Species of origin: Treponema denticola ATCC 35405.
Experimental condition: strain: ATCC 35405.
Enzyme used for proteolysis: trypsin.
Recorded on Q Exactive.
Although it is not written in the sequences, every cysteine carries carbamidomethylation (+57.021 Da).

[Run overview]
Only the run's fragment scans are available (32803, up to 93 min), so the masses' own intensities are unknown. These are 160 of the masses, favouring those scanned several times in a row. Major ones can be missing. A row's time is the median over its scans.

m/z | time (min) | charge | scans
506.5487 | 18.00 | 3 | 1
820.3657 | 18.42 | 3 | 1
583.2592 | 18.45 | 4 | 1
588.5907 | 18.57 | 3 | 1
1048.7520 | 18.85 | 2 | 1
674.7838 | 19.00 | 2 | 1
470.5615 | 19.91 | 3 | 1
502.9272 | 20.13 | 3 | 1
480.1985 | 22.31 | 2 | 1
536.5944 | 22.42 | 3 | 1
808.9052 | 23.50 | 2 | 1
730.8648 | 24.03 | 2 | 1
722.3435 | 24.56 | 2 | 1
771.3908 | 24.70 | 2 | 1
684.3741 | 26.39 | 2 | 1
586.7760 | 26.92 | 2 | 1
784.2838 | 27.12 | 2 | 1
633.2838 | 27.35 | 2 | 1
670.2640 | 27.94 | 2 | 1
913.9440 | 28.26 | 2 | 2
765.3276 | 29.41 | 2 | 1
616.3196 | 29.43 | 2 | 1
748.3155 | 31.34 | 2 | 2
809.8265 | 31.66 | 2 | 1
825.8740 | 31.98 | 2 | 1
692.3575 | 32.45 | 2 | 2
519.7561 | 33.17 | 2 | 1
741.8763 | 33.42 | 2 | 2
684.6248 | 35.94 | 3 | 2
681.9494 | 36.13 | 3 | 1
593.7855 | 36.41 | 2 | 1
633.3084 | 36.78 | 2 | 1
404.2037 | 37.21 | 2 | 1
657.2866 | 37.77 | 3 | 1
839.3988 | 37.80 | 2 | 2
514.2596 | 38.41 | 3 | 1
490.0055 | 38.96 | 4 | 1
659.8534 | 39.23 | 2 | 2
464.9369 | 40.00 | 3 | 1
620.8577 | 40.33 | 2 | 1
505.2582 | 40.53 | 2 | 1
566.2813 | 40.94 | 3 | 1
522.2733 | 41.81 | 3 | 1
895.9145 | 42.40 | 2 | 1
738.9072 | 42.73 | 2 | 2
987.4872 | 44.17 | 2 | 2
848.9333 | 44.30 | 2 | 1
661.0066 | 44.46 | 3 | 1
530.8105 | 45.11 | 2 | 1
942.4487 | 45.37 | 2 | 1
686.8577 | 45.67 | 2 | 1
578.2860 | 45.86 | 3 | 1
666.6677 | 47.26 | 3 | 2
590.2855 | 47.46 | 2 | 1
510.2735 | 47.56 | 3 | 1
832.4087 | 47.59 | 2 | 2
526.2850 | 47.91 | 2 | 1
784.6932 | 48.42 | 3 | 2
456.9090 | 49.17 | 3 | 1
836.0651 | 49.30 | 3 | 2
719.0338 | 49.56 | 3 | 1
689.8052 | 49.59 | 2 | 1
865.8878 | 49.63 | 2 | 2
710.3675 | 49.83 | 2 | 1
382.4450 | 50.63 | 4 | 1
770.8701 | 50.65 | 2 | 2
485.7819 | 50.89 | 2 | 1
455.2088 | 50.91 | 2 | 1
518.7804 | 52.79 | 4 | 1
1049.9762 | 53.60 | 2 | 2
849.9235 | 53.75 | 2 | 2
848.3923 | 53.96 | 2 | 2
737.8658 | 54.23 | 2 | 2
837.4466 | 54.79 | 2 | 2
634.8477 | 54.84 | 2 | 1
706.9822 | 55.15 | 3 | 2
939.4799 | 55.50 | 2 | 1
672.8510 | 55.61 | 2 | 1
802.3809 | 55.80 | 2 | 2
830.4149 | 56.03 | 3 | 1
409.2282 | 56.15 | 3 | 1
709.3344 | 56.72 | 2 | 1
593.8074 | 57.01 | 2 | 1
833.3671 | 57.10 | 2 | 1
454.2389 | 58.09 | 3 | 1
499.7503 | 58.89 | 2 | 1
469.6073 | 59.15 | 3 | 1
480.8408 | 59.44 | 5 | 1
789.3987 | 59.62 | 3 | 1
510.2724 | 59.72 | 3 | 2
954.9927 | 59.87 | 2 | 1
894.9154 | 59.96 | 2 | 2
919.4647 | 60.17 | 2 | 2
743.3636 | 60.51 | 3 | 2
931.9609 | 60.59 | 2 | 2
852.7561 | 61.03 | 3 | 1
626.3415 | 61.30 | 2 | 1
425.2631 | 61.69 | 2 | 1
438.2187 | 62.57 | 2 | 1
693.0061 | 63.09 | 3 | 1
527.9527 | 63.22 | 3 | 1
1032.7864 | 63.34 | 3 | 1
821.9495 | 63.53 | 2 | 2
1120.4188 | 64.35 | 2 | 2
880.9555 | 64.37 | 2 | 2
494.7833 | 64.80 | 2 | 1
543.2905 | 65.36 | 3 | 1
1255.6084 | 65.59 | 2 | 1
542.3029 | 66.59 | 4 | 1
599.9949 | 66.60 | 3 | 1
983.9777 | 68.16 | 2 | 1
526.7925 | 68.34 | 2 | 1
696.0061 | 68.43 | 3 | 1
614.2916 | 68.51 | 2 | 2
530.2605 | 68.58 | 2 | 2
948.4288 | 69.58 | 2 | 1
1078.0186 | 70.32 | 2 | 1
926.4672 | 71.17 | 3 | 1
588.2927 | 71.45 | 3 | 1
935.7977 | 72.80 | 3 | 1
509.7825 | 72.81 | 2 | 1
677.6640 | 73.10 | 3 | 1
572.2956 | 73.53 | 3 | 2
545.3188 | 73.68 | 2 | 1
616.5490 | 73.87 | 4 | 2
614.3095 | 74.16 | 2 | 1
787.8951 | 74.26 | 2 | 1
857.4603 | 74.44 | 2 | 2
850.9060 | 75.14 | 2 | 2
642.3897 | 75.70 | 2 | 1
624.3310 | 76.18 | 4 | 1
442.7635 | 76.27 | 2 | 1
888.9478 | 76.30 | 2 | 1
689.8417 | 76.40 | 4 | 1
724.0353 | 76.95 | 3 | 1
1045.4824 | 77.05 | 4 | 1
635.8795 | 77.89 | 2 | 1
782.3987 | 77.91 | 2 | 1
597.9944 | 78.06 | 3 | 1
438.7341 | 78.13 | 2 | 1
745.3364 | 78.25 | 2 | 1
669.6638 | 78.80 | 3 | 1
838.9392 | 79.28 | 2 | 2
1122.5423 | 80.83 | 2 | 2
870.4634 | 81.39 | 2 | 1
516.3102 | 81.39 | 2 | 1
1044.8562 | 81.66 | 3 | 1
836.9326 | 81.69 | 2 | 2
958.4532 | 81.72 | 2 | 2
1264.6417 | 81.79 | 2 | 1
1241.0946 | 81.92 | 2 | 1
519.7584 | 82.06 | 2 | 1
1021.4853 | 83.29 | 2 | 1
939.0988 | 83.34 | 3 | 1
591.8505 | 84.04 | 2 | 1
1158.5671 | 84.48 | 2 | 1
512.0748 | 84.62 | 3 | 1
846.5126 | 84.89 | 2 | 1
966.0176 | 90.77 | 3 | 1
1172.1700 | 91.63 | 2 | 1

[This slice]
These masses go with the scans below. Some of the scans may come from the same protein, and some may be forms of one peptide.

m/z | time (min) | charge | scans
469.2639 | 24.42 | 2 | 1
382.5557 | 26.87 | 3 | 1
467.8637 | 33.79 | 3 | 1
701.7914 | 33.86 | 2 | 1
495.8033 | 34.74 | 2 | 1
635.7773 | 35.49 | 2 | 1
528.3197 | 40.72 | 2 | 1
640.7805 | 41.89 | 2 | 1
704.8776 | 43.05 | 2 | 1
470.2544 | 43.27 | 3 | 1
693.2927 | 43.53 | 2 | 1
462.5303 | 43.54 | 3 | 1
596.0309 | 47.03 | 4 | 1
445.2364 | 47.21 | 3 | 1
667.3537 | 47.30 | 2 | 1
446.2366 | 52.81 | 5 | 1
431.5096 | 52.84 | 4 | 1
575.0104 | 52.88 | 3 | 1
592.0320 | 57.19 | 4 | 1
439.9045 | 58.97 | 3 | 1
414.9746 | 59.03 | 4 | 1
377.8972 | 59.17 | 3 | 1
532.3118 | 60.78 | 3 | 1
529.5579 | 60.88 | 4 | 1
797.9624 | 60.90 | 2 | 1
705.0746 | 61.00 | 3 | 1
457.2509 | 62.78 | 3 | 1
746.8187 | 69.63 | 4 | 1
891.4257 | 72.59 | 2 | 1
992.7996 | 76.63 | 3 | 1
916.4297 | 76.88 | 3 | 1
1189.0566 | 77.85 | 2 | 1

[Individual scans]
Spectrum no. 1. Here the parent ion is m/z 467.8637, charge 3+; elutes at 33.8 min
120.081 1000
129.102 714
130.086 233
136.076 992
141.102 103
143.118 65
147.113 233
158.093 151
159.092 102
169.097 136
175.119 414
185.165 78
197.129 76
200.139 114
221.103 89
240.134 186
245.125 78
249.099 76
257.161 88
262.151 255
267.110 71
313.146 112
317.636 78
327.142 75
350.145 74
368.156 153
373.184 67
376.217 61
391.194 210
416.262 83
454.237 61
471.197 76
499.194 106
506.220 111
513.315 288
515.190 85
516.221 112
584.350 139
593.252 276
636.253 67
Putative peptide: TEHM(ox)FFSDESR
How sure: secure, 99%
From: Pyruvate, phosphate dikinase (ppdK, Q73MK7)
Interpreted peaks: 175.119: y1, 262.151: y2, 391.194: y3, 506.220: y4, 593.252: y5, 368.156: b3, 515.190: b4, 158.093: y1-NH3, 245.125: y2-NH3, 373.184: y3-H2O, 350.145: b3-H2O, 120.081: Imm-F

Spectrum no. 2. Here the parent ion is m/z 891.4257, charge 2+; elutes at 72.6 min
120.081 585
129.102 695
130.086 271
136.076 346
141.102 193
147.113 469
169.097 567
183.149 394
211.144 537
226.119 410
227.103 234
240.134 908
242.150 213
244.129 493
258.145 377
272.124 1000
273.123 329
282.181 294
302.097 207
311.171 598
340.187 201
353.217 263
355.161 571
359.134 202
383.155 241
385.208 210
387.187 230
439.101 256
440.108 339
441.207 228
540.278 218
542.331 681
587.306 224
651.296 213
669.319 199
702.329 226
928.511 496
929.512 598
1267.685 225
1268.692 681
Putative peptide: LPAAAFQM(ox)AVDM(ox)VEEK
How sure: probable, 90%
From: Pyruvate, phosphate dikinase (ppdK, Q73MK7)
Interpreted peaks: 147.113: y1, 651.296: y5, 211.144: b2, 282.181: b3, 353.217: b4, 129.102: y1-H2O, 130.086: y1-NH3, 258.145: y2-H2O, 387.187: y3-H2O, 587.306: y5-CH4SO, 702.329: y6-CH4SO, 183.149: a2, 240.134: int PAA, 311.171: int PAAA, 120.081: Imm-F

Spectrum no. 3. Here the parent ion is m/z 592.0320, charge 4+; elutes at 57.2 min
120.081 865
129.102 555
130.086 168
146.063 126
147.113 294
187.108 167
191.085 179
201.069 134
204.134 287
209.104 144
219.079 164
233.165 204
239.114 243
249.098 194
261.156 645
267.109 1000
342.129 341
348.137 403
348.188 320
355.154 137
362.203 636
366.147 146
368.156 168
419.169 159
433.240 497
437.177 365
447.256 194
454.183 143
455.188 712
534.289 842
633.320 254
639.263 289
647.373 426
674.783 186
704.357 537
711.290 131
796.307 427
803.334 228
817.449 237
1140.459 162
Putative peptide: HETSPEDVGGMHAAEGILTATGGK
How sure: secure, 99%
From: Pyruvate, phosphate dikinase (ppdK, Q73MK7)
Interpreted peaks: 147.113: y1, 204.134: y2, 261.156: y3, 362.203: y4, 433.240: y5, 534.289: y6, 647.373: y7, 267.109: b2, 368.156: b3, 455.188: b4, 796.307: b7, 1140.459: b11, 639.263: b12(2+), 674.783: b13(2+), 803.334: b16(2+), 129.102: y1-H2O, 130.086: y1-NH3, 187.108: y2-NH3, 249.098: b2-H2O, 437.177: b4-H2O, 239.114: a2, 209.104: int HA, 342.129: int PED

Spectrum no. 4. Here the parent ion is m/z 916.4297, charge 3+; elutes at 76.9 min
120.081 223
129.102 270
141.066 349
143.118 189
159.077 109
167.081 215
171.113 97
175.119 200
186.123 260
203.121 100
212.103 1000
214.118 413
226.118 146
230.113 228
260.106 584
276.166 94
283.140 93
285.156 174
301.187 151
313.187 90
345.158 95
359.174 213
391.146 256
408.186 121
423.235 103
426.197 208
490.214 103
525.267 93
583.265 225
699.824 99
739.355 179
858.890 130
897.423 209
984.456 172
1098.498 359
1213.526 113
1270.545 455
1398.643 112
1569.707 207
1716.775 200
Putative peptide: GTAVNVMQMVFGNKGDNSGTGVCFTR
How sure: secure, 99%
From: Pyruvate, phosphate dikinase (ppdK, Q73MK7)
Interpreted peaks: 175.119: y1, 276.166: y2, 423.235: y3, 583.265: y4, 739.355: y6, 897.423: y8, 984.456: y9, 1098.498: y10, 1213.526: y11, 1270.545: y12, 1398.643: y13, 699.824: y13(2+), 1569.707: y15, 1716.775: y16, 858.890: y16(2+), 159.077: b2, 230.113: b3, 141.066: b2-H2O, 212.103: b3-H2O, 426.197: b5-NH3, 525.267: b6-NH3, 143.118: int AV-CO, 171.113: int AV, 186.123: int KG, 214.118: int VN, 260.106: int MQ, 285.156: int AVN, 313.187: int VNV, 345.158: int NVM, 359.174: int VMQ, 391.146: int MQM, 490.214: int VMQM, 120.081: Imm-F

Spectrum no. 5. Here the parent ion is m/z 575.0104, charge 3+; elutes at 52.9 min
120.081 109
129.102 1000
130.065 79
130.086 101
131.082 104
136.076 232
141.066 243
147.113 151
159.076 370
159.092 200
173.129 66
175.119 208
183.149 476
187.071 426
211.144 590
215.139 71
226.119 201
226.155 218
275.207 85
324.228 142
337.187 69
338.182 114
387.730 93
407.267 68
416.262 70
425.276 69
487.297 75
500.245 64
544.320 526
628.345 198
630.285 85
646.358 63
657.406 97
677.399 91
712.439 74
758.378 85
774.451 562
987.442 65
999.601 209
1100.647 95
Putative peptide: GELPLITPKPPAAYKK
How sure: secure, 99%
From: Pyruvate, phosphate dikinase (ppdK, Q73MK7)
Interpreted peaks: 147.113: y1, 275.207: y2, 677.399: y6, 774.451: y7, 387.730: y7(2+), 999.601: y9, 1100.647: y10, 712.439: y13(2+), 187.071: b2, 129.102: y1-H2O, 130.086: y1-NH3, 159.076: a2, 324.228: int LPL, 337.187: int PPAA, 425.276: int PLIT, 628.345: int PPAAYK, 136.076: Imm-Y

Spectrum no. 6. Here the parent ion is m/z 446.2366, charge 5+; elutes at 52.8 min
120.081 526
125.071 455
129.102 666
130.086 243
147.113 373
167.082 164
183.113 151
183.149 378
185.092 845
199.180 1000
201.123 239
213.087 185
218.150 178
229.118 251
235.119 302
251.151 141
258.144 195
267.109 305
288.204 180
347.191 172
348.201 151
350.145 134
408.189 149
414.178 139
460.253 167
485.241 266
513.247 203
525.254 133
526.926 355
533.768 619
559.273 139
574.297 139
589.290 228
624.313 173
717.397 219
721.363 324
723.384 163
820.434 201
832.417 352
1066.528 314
Putative peptide: LIDPPLHEFVPHDKEGQQK
How sure: secure, 99%
From: Pyruvate, phosphate dikinase (ppdK, Q73MK7)
Interpreted peaks: 147.113: y1, 460.253: y4, 589.290: y5, 832.417: y7, 485.241: y8(2+), 1066.528: y9, 533.768: y9(2+), 721.363: y12(2+), 526.926: y13(3+), 129.102: y1-H2O, 130.086: y1-NH3, 258.144: y2-NH3, 525.254: y9-NH3(2+), 574.297: y10-H2O(2+), 199.180: a2, 185.092: int DP-CO, 201.123: int ID-CO, 213.087: int DP, 229.118: int ID, 235.119: int PH, 251.151: int LH, 267.109: int HE, 348.201: int PLH, 350.145: int PHD, 414.178: int HEF, 513.247: int HEFV, 624.313: int PLHEF, 723.384: int PLHEFV, 120.081: Imm-F

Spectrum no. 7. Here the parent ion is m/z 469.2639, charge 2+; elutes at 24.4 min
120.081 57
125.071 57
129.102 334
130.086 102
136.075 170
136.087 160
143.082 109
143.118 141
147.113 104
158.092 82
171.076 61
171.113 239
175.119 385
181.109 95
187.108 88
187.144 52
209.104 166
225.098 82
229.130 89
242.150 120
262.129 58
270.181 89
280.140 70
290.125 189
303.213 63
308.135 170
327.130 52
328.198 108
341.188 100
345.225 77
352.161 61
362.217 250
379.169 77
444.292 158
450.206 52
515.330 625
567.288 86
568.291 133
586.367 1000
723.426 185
Putative peptide: (+26)-TSHAAVVAR
How sure: probable, 90%
From: Pyruvate, phosphate dikinase (ppdK, Q73MK7)
Interpreted peaks: 175.119: y1, 345.225: y3, 444.292: y4, 515.330: y5, 586.367: y6, 723.426: y7, 362.217: y7(2+), 352.161: b3, 158.092: y1-NH3, 229.130: y2-NH3, 328.198: y3-NH3, 187.108: a2, 143.082: int AA, 143.118: int AV-CO, 171.113: int AV, 181.109: int HA-CO, 209.104: int HA, 225.098: int SH, 242.150: int AAV, 270.181: int AVV, 280.140: int HAA

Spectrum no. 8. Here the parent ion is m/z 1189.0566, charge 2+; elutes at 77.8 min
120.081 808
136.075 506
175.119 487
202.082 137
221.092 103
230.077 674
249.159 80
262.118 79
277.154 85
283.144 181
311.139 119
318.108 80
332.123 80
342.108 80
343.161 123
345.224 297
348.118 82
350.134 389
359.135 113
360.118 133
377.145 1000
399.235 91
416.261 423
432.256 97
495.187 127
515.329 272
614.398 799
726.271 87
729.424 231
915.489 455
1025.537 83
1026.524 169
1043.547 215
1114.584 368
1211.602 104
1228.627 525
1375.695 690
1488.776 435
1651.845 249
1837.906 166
Putative peptide: NDFYGEYLFNAQGEDVVAGIR
How sure: secure, 99%
From: Pyruvate, phosphate dikinase (ppdK, Q73MK7)
Interpreted peaks: 175.119: y1, 345.224: y3, 416.261: y4, 515.329: y5, 614.398: y6, 729.424: y7, 915.489: y9, 1043.547: y10, 1114.584: y11, 1228.627: y12, 1375.695: y13, 1488.776: y14, 1651.845: y15, 1837.906: y17, 230.077: b2, 377.145: b3, 726.271: b6, 399.235: y4-NH3, 1025.537: y10-H2O, 1026.524: y10-NH3, 1211.602: y12-NH3, 359.135: b3-H2O, 360.118: b3-NH3, 202.082: a2, 221.092: int YG, 249.159: int YL-CO, 262.118: int FN, 277.154: int YL, 283.144: int FY-CO, 311.139: int FY, 332.123: int YGE-H2O, 350.134: int YGE, 120.081: Imm-F, 136.075: Imm-Y

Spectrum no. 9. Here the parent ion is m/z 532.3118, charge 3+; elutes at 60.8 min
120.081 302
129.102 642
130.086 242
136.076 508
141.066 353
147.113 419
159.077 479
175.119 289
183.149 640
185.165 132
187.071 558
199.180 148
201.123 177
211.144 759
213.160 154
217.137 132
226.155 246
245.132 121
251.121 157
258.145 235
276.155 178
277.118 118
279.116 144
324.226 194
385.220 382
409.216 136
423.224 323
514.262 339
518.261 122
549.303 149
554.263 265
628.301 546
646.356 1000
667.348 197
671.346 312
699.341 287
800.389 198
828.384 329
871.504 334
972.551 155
Against scan 5, the neutral mass is about 128.10 Da lighter. Recurring here: that scan's b2 and y1. Shifted by that mass: scan 5's y6 to 549.303 (y5 here), y7 to 646.356 (y6 here), y9 to 871.504 (y8 here), y10 to 972.551 (y9 here).
Putative peptide: GELPLITPKPPAAYK
How sure: probable, 90%
From: Pyruvate, phosphate dikinase (ppdK, Q73MK7)
Interpreted peaks: 147.113: y1, 549.303: y5, 646.356: y6, 871.504: y8, 972.551: y9, 187.071: b2, 129.102: y1-H2O, 130.086: y1-NH3, 159.077: a2, 324.226: int LPL, 136.076: Imm-Y
Likely also present: RLDENAEVIMFEK (3+), giving 276.155: y2, 385.220: b3, 423.224: y3, 514.262: b4, 554.263: y4, 628.301: b5, 667.348: y5, 699.341: b6, 828.384: b7

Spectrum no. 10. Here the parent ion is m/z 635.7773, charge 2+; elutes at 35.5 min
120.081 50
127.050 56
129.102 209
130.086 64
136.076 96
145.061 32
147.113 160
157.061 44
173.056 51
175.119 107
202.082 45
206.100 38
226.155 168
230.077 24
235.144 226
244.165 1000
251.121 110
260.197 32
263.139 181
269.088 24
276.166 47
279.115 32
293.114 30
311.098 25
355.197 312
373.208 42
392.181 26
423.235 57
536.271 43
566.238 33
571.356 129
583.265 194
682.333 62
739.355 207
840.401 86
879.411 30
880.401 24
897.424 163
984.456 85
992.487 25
Relative to scan 4, this peptide measures about 1476.73 Da lighter. The peaks in common include scan 4's y1, y2, y3, y4, y6, y8 and y9.
Putative peptide: GDNSGTGVCFTR
How sure: secure, 99%
From: Pyruvate, phosphate dikinase (ppdK, Q73MK7)
Interpreted peaks: 175.119: y1, 276.166: y2, 423.235: y3, 583.265: y4, 682.333: y5, 739.355: y6, 840.401: y7, 897.424: y8, 984.456: y9, 173.056: b2, 566.238: y4-NH3, 879.411: y8-H2O, 880.401: y8-NH3, 269.088: b3-H2O, 145.061: a2, 120.081: Imm-F

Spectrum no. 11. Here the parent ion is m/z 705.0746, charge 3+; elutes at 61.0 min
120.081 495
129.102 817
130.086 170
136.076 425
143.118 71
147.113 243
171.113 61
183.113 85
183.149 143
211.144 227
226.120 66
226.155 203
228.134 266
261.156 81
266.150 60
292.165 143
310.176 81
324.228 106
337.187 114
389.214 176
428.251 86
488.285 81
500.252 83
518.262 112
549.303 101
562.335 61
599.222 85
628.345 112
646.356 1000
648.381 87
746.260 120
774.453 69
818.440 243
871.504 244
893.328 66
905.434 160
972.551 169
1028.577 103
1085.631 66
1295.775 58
Against scan 9, the neutral mass is about 518.29 Da heavier. Shared peaks include that scan's y1, y5, y6, y8 and y9.
Putative peptide: GAVYKGELPLITPKPPAAYK
How sure: secure, 99%
From: Pyruvate, phosphate dikinase (ppdK, Q73MK7)
Interpreted peaks: 147.113: y1, 310.176: y2, 549.303: y5, 646.356: y6, 774.453: y7, 871.504: y8, 972.551: y9, 1085.631: y10, 1295.775: y12, 228.134: b3, 818.440: b8, 1028.577: b10, 129.102: y1-H2O, 130.086: y1-NH3, 292.165: y2-H2O, 143.118: int AV-CO, 171.113: int AV, 183.149: int LP-CO, 211.144: int LP, 226.155: int PK, 266.150: int PPA, 324.228: int LPL, 337.187: int PPAA, 428.251: int KGEL, 500.252: int PPAAY, 562.335: int PKPPAA, 136.076: Imm-Y
Likely also present: DM(ox)HQAM(ox)FFGLGSDGTVGANK (3+), giving 261.156: y2, 389.214: y4, 488.285: y5, 599.222: b5, 746.260: b6, 893.328: b7, 905.434: y10

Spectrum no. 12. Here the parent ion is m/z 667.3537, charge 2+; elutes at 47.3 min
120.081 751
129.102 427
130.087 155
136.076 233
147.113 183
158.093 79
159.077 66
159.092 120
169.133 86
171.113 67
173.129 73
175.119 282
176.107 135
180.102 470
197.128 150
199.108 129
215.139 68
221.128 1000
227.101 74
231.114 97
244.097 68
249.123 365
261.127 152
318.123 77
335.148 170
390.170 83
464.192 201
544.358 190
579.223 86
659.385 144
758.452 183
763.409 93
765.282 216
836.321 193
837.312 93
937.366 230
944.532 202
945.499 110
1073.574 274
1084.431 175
Putative peptide: IM(ox)EWVDQIRK
How sure: secure, 99%
From: Pyruvate, phosphate dikinase (ppdK, Q73MK7)
Interpreted peaks: 147.113: y1, 544.358: y4, 659.385: y5, 758.452: y6, 944.532: y7, 1073.574: y8, 261.127: b2, 390.170: b3, 129.102: y1-H2O, 130.087: y1-NH3, 197.128: b2-CH4SO, 159.092: Imm-W
Likely also present: TFFTAGEDECR (2+), giving 175.119: y1, 249.123: b2, 335.148: y2, 464.192: y3, 579.223: y4, 765.282: y6, 836.321: y7, 937.366: y8, 1084.431: y9

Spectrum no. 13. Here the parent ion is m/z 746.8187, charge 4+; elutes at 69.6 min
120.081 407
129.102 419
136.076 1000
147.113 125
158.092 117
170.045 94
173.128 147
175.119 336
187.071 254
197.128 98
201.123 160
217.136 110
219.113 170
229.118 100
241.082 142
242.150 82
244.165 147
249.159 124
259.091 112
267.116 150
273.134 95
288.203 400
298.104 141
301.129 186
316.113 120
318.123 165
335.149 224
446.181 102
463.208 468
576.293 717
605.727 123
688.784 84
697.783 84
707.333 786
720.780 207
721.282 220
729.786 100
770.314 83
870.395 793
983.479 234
Putative peptide: HYKDM(ox)QDM(ox)EFTVEEGELYMLQCR
How sure: probable, 90%
From: Pyruvate, phosphate dikinase (ppdK, Q73MK7)
Interpreted peaks: 175.119: y1, 335.149: y2, 463.208: y3, 576.293: y4, 707.333: y5, 870.395: y6, 983.479: y7, 301.129: b2, 605.727: b9(2+), 729.786: b11(2+), 158.092: y1-NH3, 318.123: y2-NH3, 446.181: y3-NH3, 720.780: b11-H2O(2+), 770.314: b12-H2O(2+), 273.134: a2, 173.128: int TV-CO, 187.071: int EG, 201.123: int TV, 229.118: int VE, 241.082: int EE-H2O, 242.150: int LQ, 259.091: int EE, 298.104: int EEG-H2O, 316.113: int EEG, 120.081: Imm-F, 136.076: Imm-Y, 721.282: b11-H2O(2+) M+1

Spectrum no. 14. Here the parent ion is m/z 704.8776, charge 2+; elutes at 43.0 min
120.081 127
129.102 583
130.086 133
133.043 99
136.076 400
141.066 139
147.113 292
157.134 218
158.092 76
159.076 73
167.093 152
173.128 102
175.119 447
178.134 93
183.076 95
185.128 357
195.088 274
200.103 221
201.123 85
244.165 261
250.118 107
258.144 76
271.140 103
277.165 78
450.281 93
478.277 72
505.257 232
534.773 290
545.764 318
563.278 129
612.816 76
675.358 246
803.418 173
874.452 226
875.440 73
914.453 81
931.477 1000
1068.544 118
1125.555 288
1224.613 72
Putative peptide: IAVGHGAQGIGLCR
How sure: secure, 99%
From: Pyruvate, phosphate dikinase (ppdK, Q73MK7)
Interpreted peaks: 175.119: y1, 505.257: y4, 675.358: y6, 803.418: y7, 874.452: y8, 931.477: y9, 1068.544: y10, 534.773: y10(2+), 1125.555: y11, 563.278: y11(2+), 1224.613: y12, 612.816: y12(2+), 185.128: b2, 478.277: b5, 158.092: y1-NH3, 914.453: y9-NH3, 157.134: a2, 450.281: a5, 167.093: int GH-CO, 195.088: int GH, 200.103: int AQ, 133.043: Imm-C(cam)

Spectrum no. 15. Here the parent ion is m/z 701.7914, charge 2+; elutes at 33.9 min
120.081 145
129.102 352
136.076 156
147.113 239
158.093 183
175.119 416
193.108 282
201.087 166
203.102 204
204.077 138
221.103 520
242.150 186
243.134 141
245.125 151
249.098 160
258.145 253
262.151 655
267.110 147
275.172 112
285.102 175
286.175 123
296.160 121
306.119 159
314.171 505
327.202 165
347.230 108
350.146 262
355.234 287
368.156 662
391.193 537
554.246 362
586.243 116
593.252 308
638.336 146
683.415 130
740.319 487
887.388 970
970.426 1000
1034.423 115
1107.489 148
Putative peptide: TEHM(ox)FFSDESR with an M+1 precursor
How sure: secure, 99%
From: Pyruvate, phosphate dikinase (ppdK, Q73MK7)
Interpreted peaks: 175.119: y1, 262.151: y2, 391.193: y3, 593.252: y5, 740.319: y6, 887.388: y7, 1034.423: y8, 586.243: y9(2+), 368.156: b3, 158.093: y1-NH3, 245.125: y2-NH3, 970.426: y8-CH4SO, 1107.489: y9-CH4SO, 554.246: y9-CH4SO(2+), 350.146: b3-H2O, 203.102: a2, 249.098: int EH-H2O, 267.110: int EH, 285.102: int HM(ox), 120.081: Imm-F

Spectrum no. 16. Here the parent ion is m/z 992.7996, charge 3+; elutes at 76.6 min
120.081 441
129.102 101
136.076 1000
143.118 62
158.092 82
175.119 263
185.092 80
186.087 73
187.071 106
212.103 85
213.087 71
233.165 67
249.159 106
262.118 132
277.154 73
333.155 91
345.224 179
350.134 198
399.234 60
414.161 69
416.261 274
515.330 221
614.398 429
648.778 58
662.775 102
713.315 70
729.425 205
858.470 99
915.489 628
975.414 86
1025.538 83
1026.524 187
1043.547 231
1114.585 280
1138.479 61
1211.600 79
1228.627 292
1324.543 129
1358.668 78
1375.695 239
Putative peptide: DPNSGKNDFYGEYLFNAQGEDVVAGIR with an M+1 precursor
How sure: secure, 99%
From: Pyruvate, phosphate dikinase (ppdK, Q73MK7)
Interpreted peaks: 175.119: y1, 345.224: y3, 416.261: y4, 515.330: y5, 614.398: y6, 729.425: y7, 858.470: y8, 915.489: y9, 1043.547: y10, 1114.585: y11, 1228.627: y12, 1375.695: y13, 213.087: b2, 414.161: b4, 713.315: b7, 975.414: b9, 1138.479: b10, 1324.543: b12, 662.775: b12(2+), 158.092: y1-NH3, 399.234: y4-NH3, 1025.538: y10-H2O, 1026.524: y10-NH3, 1211.600: y12-NH3, 1358.668: y13-NH3, 185.092: a2, 186.087: int NA, 187.071: int GE, 212.103: int PN, 249.159: int YL-CO, 262.118: int FN, 277.154: int YL, 333.155: int FNA, 350.134: int YGE, 120.081: Imm-F, 136.076: Imm-Y

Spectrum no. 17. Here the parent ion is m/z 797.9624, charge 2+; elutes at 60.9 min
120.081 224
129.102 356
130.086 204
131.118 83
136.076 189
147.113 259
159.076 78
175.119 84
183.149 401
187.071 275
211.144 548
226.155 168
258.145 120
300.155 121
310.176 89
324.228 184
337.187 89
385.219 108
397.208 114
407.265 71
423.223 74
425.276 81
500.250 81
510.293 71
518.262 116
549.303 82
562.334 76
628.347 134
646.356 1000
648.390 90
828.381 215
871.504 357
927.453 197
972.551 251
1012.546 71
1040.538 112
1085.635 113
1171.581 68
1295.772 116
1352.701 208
The same neutral mass as scan 9, at another charge and at about the same time. The peaks in common include that scan's b2, y1, y5, y6, y8 and y9.
Putative peptide: GELPLITPKPPAAYK
How sure: secure, 99%
From: Pyruvate, phosphate dikinase (ppdK, Q73MK7)
Interpreted peaks: 147.113: y1, 310.176: y2, 549.303: y5, 646.356: y6, 871.504: y8, 972.551: y9, 1085.635: y10, 1295.772: y12, 648.390: y12(2+), 187.071: b2, 300.155: b3, 397.208: b4, 510.293: b5, 129.102: y1-H2O, 130.086: y1-NH3, 159.076: a2, 183.149: int LP-CO, 211.144: int LP, 226.155: int PK, 324.228: int LPL, 337.187: int PPAA, 425.276: int PLIT, 500.250: int PPAAY, 562.334: int PKPPAA, 136.076: Imm-Y
Likely also present: RLDENAEVIMFEK (2+), giving 385.219: b3, 423.223: y3, 828.381: b7, 927.453: b8, 1040.538: b9, 1171.581: b10

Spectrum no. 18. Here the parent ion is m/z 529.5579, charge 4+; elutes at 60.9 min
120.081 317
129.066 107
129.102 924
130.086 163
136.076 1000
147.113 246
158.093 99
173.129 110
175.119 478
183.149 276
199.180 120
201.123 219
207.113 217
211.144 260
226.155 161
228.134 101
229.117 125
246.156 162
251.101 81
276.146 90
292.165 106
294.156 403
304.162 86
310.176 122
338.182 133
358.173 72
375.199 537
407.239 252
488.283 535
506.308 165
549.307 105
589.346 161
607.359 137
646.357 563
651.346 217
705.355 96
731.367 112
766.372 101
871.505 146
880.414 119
Putative peptide: GAVYKGELPLITPKPPAAYK with an M+2 precursor
How sure: probable, 90%
From: Pyruvate, phosphate dikinase (ppdK, Q73MK7)
Interpreted peaks: 147.113: y1, 310.176: y2, 549.307: y5, 646.357: y6, 871.505: y8, 129.066: b2, 228.134: b3, 705.355: b7, 129.102: y1-H2O, 130.086: y1-NH3, 292.165: y2-H2O, 136.076: Imm-Y

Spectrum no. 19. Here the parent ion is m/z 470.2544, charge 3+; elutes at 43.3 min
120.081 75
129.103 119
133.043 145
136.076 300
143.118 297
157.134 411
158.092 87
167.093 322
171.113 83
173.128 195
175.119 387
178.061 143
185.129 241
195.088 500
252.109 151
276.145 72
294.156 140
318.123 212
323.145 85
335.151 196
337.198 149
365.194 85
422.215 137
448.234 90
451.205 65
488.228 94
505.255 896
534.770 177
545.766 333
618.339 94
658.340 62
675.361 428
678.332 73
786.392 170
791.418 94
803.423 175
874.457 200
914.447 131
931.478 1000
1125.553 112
The same neutral mass as scan 14, at another charge and at about the same time. The peaks in common include scan 14's y1, y4, y6, y7, y8, y9, y10(2+) and y11.
Putative peptide: IAVGHGAQGIGLCR
How sure: secure, 99%
From: Pyruvate, phosphate dikinase (ppdK, Q73MK7)
Interpreted peaks: 175.119: y1, 335.151: y2, 448.234: y3, 505.255: y4, 618.339: y5, 675.361: y6, 803.423: y7, 874.457: y8, 931.478: y9, 534.770: y10(2+), 1125.553: y11, 185.129: b2, 791.418: b9, 158.092: y1-NH3, 318.123: y2-NH3, 488.228: y4-NH3, 658.340: y6-NH3, 786.392: y7-NH3, 914.447: y9-NH3, 157.134: a2, 143.118: int AV-CO, 167.093: int GH-CO, 171.113: int AV, 195.088: int GH, 252.109: int GHG, 294.156: int VGH, 323.145: int GHGA, 365.194: int AVGH, 133.043: Imm-C(cam)

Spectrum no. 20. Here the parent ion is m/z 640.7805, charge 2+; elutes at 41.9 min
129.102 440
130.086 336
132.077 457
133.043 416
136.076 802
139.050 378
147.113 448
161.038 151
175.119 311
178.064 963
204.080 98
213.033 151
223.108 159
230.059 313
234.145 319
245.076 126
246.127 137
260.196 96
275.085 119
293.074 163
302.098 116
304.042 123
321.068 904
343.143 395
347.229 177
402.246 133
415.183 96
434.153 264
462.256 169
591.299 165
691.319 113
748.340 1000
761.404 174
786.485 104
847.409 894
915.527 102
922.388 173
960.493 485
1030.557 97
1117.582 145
Putative peptide: CCIVGCENLR
How sure: secure, 99%
From: Pyruvate, phosphate dikinase (ppdK, Q73MK7)
Interpreted peaks: 175.119: y1, 402.246: y3, 691.319: y5, 748.340: y6, 847.409: y7, 960.493: y8, 321.068: b2, 434.153: b3, 133.043: a1, 293.074: a2

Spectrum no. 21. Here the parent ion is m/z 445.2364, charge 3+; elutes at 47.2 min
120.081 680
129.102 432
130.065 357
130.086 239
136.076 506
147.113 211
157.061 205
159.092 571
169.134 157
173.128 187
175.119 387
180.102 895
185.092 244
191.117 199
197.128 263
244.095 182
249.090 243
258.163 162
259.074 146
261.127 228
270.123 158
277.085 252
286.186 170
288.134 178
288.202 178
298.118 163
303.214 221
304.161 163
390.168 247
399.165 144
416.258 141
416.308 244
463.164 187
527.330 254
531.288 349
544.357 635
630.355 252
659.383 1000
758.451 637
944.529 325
Same neutral mass as scan 12, in a different charge state and at about the same time. The peaks in common include that scan's b2, b3, y1, y4, y5, y6 and y7.
Putative peptide: IM(ox)EWVDQIRK
How sure: secure, 99%
From: Pyruvate, phosphate dikinase (ppdK, Q73MK7)
Interpreted peaks: 147.113: y1, 303.214: y2, 544.357: y4, 659.383: y5, 758.451: y6, 944.529: y7, 261.127: b2, 390.168: b3, 129.102: y1-H2O, 130.086: y1-NH3, 286.186: y2-NH3, 527.330: y4-NH3, 197.128: b2-CH4SO, 463.164: int M(ox)EW, 159.092: Imm-W

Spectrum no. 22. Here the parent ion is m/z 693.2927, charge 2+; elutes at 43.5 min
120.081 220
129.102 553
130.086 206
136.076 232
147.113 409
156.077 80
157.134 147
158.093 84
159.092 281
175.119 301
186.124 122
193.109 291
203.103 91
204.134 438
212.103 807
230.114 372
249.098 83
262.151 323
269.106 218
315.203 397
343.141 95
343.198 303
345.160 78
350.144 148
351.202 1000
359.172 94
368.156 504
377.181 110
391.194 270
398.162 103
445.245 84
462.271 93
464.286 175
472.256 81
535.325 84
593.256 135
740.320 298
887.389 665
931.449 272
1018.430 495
Against scan 1, this peptide measures about 16.00 Da lighter. Recurring here: scan 1's b3, y1, y2, y3 and y5.
Putative peptide: TEHMFFSDESR
How sure: secure, 99%
From: Pyruvate, phosphate dikinase (ppdK, Q73MK7)
Interpreted peaks: 175.119: y1, 262.151: y2, 391.194: y3, 593.256: y5, 740.320: y6, 887.389: y7, 1018.430: y8, 368.156: b3, 158.093: y1-NH3, 350.144: b3-H2O, 203.103: a2, 120.081: Imm-F

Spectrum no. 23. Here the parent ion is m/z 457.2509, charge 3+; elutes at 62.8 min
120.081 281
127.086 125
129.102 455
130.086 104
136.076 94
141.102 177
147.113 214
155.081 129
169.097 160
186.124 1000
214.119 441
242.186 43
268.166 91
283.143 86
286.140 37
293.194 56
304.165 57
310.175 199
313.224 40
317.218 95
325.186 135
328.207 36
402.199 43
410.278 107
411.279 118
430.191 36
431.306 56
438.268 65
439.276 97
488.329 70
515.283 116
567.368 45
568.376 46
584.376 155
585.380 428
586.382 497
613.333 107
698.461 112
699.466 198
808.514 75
Putative peptide: IKASDIEGVFYK
How sure: secure, 99%
From: Pyruvate, phosphate dikinase (ppdK, Q73MK7)
Interpreted peaks: 147.113: y1, 310.175: y2, 613.333: y5, 242.186: b2, 313.224: b3, 515.283: b5, 129.102: y1-H2O, 130.086: y1-NH3, 120.081: Imm-F, 136.076: Imm-Y

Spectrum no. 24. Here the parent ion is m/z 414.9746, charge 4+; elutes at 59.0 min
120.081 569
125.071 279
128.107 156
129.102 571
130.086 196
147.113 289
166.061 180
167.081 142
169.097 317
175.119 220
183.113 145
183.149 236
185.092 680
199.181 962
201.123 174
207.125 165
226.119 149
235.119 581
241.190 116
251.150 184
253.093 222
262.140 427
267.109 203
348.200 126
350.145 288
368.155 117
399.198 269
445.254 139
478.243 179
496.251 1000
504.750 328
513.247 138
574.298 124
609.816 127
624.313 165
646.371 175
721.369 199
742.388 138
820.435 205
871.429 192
Compared with scan 6, the neutral mass is about 570.28 Da lighter. Shared peaks include that scan's y1. Moved by the same mass: scan 6's y7 to 262.140 (y2 here), y9 to 496.251 (y4 here).
Putative peptide: LIDPPLHEFVPHDK
How sure: secure, 99%
From: Pyruvate, phosphate dikinase (ppdK, Q73MK7)
Interpreted peaks: 147.113: y1, 262.140: y2, 399.198: y3, 496.251: y4, 742.388: y6, 871.429: y7, 504.750: y8(2+), 609.816: y10(2+), 129.102: y1-H2O, 130.086: y1-NH3, 478.243: y4-H2O, 199.181: a2, 207.125: int PH-CO, 235.119: int PH, 251.150: int LH, 253.093: int HD, 267.109: int HE, 348.200: int PLH, 350.145: int PHD, 445.254: int PPLH, 513.247: int HEFV, 574.298: int PPLHE, 624.313: int PLHEF, 721.369: int PPLHEF, 120.081: Imm-F

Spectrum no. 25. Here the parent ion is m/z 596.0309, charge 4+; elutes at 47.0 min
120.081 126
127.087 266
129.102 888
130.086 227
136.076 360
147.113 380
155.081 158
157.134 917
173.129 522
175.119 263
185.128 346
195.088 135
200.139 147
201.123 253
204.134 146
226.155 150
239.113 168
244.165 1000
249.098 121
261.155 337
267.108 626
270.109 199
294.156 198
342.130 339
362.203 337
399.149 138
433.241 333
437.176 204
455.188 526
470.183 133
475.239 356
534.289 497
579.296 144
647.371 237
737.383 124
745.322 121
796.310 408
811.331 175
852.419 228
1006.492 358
Compared with scan 3, the neutral mass is about 16.00 Da heavier. Recurring here: scan 3's b7, y1, y2, y3, y4, y5, y6 and y7. Moved by the same mass, divided by the ion's charge: scan 3's b16(2+) to 811.331.
Putative peptide: HETSPEDVGGM(ox)HAAEGILTATGGK
How sure: probable, 90%
From: Pyruvate, phosphate dikinase (ppdK, Q73MK7)
Interpreted peaks: 147.113: y1, 204.134: y2, 261.155: y3, 362.203: y4, 433.241: y5, 534.289: y6, 647.371: y7, 267.108: b2, 455.188: b4, 796.310: b7, 811.331: b16(2+), 129.102: y1-H2O, 130.086: y1-NH3, 249.098: b2-H2O, 437.176: b4-H2O, 239.113: a2, 342.130: int PED

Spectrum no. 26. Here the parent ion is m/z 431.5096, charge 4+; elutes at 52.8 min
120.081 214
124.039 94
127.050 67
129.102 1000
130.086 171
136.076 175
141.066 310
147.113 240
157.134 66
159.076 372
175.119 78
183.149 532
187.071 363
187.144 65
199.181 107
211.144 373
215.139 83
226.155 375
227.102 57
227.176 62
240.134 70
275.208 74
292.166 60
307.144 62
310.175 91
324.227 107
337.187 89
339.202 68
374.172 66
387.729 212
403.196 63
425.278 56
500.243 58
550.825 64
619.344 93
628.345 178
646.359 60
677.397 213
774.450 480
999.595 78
Same neutral mass as scan 5, at another charge and at about the same time. The peaks in common include that scan's b2, y1, y2, y6, y7, y7(2+) and y9.
Putative peptide: GELPLITPKPPAAYKK
How sure: probable, 90%
From: Pyruvate, phosphate dikinase (ppdK, Q73MK7)
Interpreted peaks: 147.113: y1, 275.208: y2, 677.397: y6, 339.202: y6(2+), 774.450: y7, 387.729: y7(2+), 999.595: y9, 550.825: y10(2+), 187.071: b2, 129.102: y1-H2O, 130.086: y1-NH3, 159.076: a2, 240.134: int PAA, 324.227: int LPL, 337.187: int PPAA, 403.196: int PAAY, 425.278: int PLIT, 628.345: int PPAAYK, 136.076: Imm-Y

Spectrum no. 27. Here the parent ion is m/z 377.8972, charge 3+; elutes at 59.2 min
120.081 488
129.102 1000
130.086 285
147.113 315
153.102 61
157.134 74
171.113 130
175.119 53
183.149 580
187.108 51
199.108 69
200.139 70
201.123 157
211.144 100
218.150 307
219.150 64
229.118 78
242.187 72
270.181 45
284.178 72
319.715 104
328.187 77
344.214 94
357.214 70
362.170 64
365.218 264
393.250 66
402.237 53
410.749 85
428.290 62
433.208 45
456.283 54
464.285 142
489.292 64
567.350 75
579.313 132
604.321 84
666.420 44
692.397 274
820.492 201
Putative peptide: TPIKLDVFAK
How sure: secure, 99%
From: Pyruvate, phosphate dikinase (ppdK, Q73MK7)
Interpreted peaks: 147.113: y1, 218.150: y2, 365.218: y3, 464.285: y4, 579.313: y5, 692.397: y6, 820.492: y7, 410.749: y7(2+), 344.214: y9(3+), 199.108: b2, 129.102: y1-H2O, 130.086: y1-NH3, 200.139: y2-H2O, 201.123: y2-NH3, 402.237: y7-NH3(2+), 171.113: a2, 183.149: int PI-CO, 211.144: int PI, 229.118: int LD, 242.187: int IK, 328.187: int LDV, 357.214: int KLD, 362.170: int DVF, 433.208: int DVFA, 456.283: int KLDV, 567.350: int PIKLD, 666.420: int PIKLDV, 120.081: Imm-F

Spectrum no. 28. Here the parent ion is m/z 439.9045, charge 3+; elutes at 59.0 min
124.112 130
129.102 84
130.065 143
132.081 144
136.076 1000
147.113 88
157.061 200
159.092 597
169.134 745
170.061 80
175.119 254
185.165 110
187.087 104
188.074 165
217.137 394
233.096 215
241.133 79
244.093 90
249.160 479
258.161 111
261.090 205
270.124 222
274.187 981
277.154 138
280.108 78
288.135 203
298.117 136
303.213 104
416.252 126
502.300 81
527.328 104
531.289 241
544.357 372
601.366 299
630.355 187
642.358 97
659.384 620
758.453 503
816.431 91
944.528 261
Against scan 21, this peptide measures about 16.00 Da lighter. The peaks in common include scan 21's y1, y2, y4, y5, y6 and y7.
Putative peptide: IMEWVDQIRK
How sure: secure, 99%
From: Pyruvate, phosphate dikinase (ppdK, Q73MK7)
Interpreted peaks: 147.113: y1, 303.213: y2, 544.357: y4, 659.384: y5, 758.453: y6, 944.528: y7, 129.102: y1-H2O, 527.328: y4-NH3, 642.358: y5-NH3, 217.137: a2, 159.092: Imm-W

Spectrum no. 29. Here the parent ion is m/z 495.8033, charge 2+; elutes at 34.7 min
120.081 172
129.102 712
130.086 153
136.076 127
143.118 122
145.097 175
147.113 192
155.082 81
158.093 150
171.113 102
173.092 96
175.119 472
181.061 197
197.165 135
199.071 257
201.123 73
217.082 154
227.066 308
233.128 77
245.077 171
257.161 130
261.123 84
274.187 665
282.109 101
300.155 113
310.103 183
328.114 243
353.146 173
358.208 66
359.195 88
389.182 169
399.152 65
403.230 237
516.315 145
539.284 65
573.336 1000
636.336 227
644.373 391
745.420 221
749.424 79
Putative peptide: KLLPYQTK
How sure: probable, 90%
From: Pyruvate, phosphate dikinase (ppdK, Q73MK7)
Interpreted peaks: 147.113: y1, 539.284: y4, 636.336: y5, 749.424: y6, 129.102: y1-H2O, 130.086: y1-NH3, 358.208: y3-H2O, 359.195: y3-NH3, 136.076: Imm-Y

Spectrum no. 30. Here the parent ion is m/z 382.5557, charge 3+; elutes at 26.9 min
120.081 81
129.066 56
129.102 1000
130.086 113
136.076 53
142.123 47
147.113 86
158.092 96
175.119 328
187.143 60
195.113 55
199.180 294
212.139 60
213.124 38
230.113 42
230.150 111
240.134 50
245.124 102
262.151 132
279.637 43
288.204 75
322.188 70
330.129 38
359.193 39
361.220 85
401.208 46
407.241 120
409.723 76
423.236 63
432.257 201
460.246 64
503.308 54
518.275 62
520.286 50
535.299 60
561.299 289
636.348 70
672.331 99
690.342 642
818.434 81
Putative peptide: LITKEEAVSR
How sure: secure, 99%
From: Pyruvate, phosphate dikinase (ppdK, Q73MK7)
Interpreted peaks: 175.119: y1, 262.151: y2, 361.220: y3, 432.257: y4, 561.299: y5, 690.342: y6, 818.434: y7, 409.723: y7(2+), 460.246: y8(2+), 158.092: y1-NH3, 245.124: y2-NH3, 672.331: y6-H2O, 401.208: y7-NH3(2+), 199.180: a2, 212.139: int TK-H2O, 230.150: int TK, 330.129: int EEA, 359.193: int TKE

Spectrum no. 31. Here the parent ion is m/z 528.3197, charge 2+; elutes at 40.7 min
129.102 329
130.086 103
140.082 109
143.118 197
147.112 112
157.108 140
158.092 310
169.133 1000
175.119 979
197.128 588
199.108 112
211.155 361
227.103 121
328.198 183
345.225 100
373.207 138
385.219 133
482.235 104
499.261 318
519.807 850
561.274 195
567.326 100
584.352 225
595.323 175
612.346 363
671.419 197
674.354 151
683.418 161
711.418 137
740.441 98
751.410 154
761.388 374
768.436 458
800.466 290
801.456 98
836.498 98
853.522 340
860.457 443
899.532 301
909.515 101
Putative peptide: RVENIVGIR
How sure: secure, 99%
From: Pyruvate, phosphate dikinase (ppdK, Q73MK7)
Interpreted peaks: 175.119: y1, 345.225: y3, 671.419: y6, 800.466: y7, 899.532: y8, 385.219: b3, 499.261: b4, 612.346: b5, 711.418: b6, 768.436: b7, 157.108: y1-H2O, 158.092: y1-NH3, 328.198: y3-NH3, 482.235: b4-NH3, 595.323: b5-NH3, 751.410: b7-NH3, 584.352: a5, 683.418: a6, 740.441: a7, 519.807: p-NH3(2+)

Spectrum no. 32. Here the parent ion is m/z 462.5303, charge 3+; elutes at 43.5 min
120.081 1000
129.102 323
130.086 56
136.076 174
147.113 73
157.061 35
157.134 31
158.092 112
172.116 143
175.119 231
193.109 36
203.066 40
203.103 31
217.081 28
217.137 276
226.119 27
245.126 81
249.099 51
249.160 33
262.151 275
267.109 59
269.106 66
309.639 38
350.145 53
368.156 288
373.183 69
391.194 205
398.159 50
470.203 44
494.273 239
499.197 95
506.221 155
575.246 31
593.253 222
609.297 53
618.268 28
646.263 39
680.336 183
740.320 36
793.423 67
The same neutral mass as scan 22, at another charge and at about the same time. Shared peaks include scan 22's b3, y1, y2, y3, y5 and y6.
Putative peptide: TEHMFFSDESR
How sure: secure, 99%
From: Pyruvate, phosphate dikinase (ppdK, Q73MK7)
Interpreted peaks: 175.119: y1, 262.151: y2, 391.194: y3, 506.221: y4, 593.253: y5, 740.320: y6, 368.156: b3, 499.197: b4, 646.263: b5, 158.092: y1-NH3, 245.126: y2-NH3, 373.183: y3-H2O, 575.246: y5-H2O, 350.145: b3-H2O, 203.103: a2, 618.268: a5, 203.066: int SD, 217.081: int ES, 249.099: int EH-H2O, 267.109: int EH, 269.106: int HM, 120.081: Imm-F

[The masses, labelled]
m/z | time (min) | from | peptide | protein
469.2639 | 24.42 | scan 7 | (+26)-TSHAAVVAR | ppdK
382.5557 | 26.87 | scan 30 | LITKEEAVSR | ppdK
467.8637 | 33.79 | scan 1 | TEHM(ox)FFSDESR | ppdK
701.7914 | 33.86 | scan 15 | TEHM(ox)FFSDESR with an M+1 precursor | ppdK
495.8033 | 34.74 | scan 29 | KLLPYQTK | ppdK
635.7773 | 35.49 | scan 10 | GDNSGTGVCFTR | ppdK
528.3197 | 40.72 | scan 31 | RVENIVGIR | ppdK
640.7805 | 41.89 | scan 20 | CCIVGCENLR | ppdK
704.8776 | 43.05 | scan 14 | IAVGHGAQGIGLCR | ppdK
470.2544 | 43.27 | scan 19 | IAVGHGAQGIGLCR | ppdK
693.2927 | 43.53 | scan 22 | TEHMFFSDESR | ppdK
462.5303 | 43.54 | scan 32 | TEHMFFSDESR | ppdK
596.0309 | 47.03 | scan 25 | HETSPEDVGGM(ox)HAAEGILTATGGK | ppdK
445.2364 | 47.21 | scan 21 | IM(ox)EWVDQIRK | ppdK
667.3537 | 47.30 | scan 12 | IM(ox)EWVDQIRK | ppdK
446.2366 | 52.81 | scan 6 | LIDPPLHEFVPHDKEGQQK | ppdK
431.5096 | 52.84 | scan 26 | GELPLITPKPPAAYKK | ppdK
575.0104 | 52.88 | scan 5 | GELPLITPKPPAAYKK | ppdK
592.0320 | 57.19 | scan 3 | HETSPEDVGGMHAAEGILTATGGK | ppdK
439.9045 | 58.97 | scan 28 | IMEWVDQIRK | ppdK
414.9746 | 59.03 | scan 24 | LIDPPLHEFVPHDK | ppdK
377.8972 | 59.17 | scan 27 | TPIKLDVFAK | ppdK
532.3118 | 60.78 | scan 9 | GELPLITPKPPAAYK | ppdK
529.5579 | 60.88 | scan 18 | GAVYKGELPLITPKPPAAYK with an M+2 precursor | ppdK
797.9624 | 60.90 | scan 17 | GELPLITPKPPAAYK | ppdK
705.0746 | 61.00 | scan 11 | GAVYKGELPLITPKPPAAYK | ppdK
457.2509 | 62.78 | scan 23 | IKASDIEGVFYK | ppdK
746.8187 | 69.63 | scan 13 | HYKDM(ox)QDM(ox)EFTVEEGELYMLQCR | ppdK
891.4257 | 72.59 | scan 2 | LPAAAFQM(ox)AVDM(ox)VEEK | ppdK
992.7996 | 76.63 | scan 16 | DPNSGKNDFYGEYLFNAQGEDVVAGIR with an M+1 precursor | ppdK
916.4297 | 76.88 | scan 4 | GTAVNVMQMVFGNKGDNSGTGVCFTR | ppdK
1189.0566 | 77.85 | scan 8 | NDFYGEYLFNAQGEDVVAGIR | ppdK

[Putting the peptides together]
- Scans 1, 2, 3, 4, 5, 6, 7, 8, 9, 10, 11, 12, 13, 14, 15, 16, 17, 18, 19, 20, 21, 22, 23, 24, 25, 26, 27, 28, 29, 30, 31 and 32: 22 peptides of Pyruvate, phosphate dikinase (ppdK, Q73MK7). These scans cover residues 240-311, 330-352, 357-394, 446-478, 483-492, 520-550, 565-589, 611-618 and 636-654 of its 933 residues.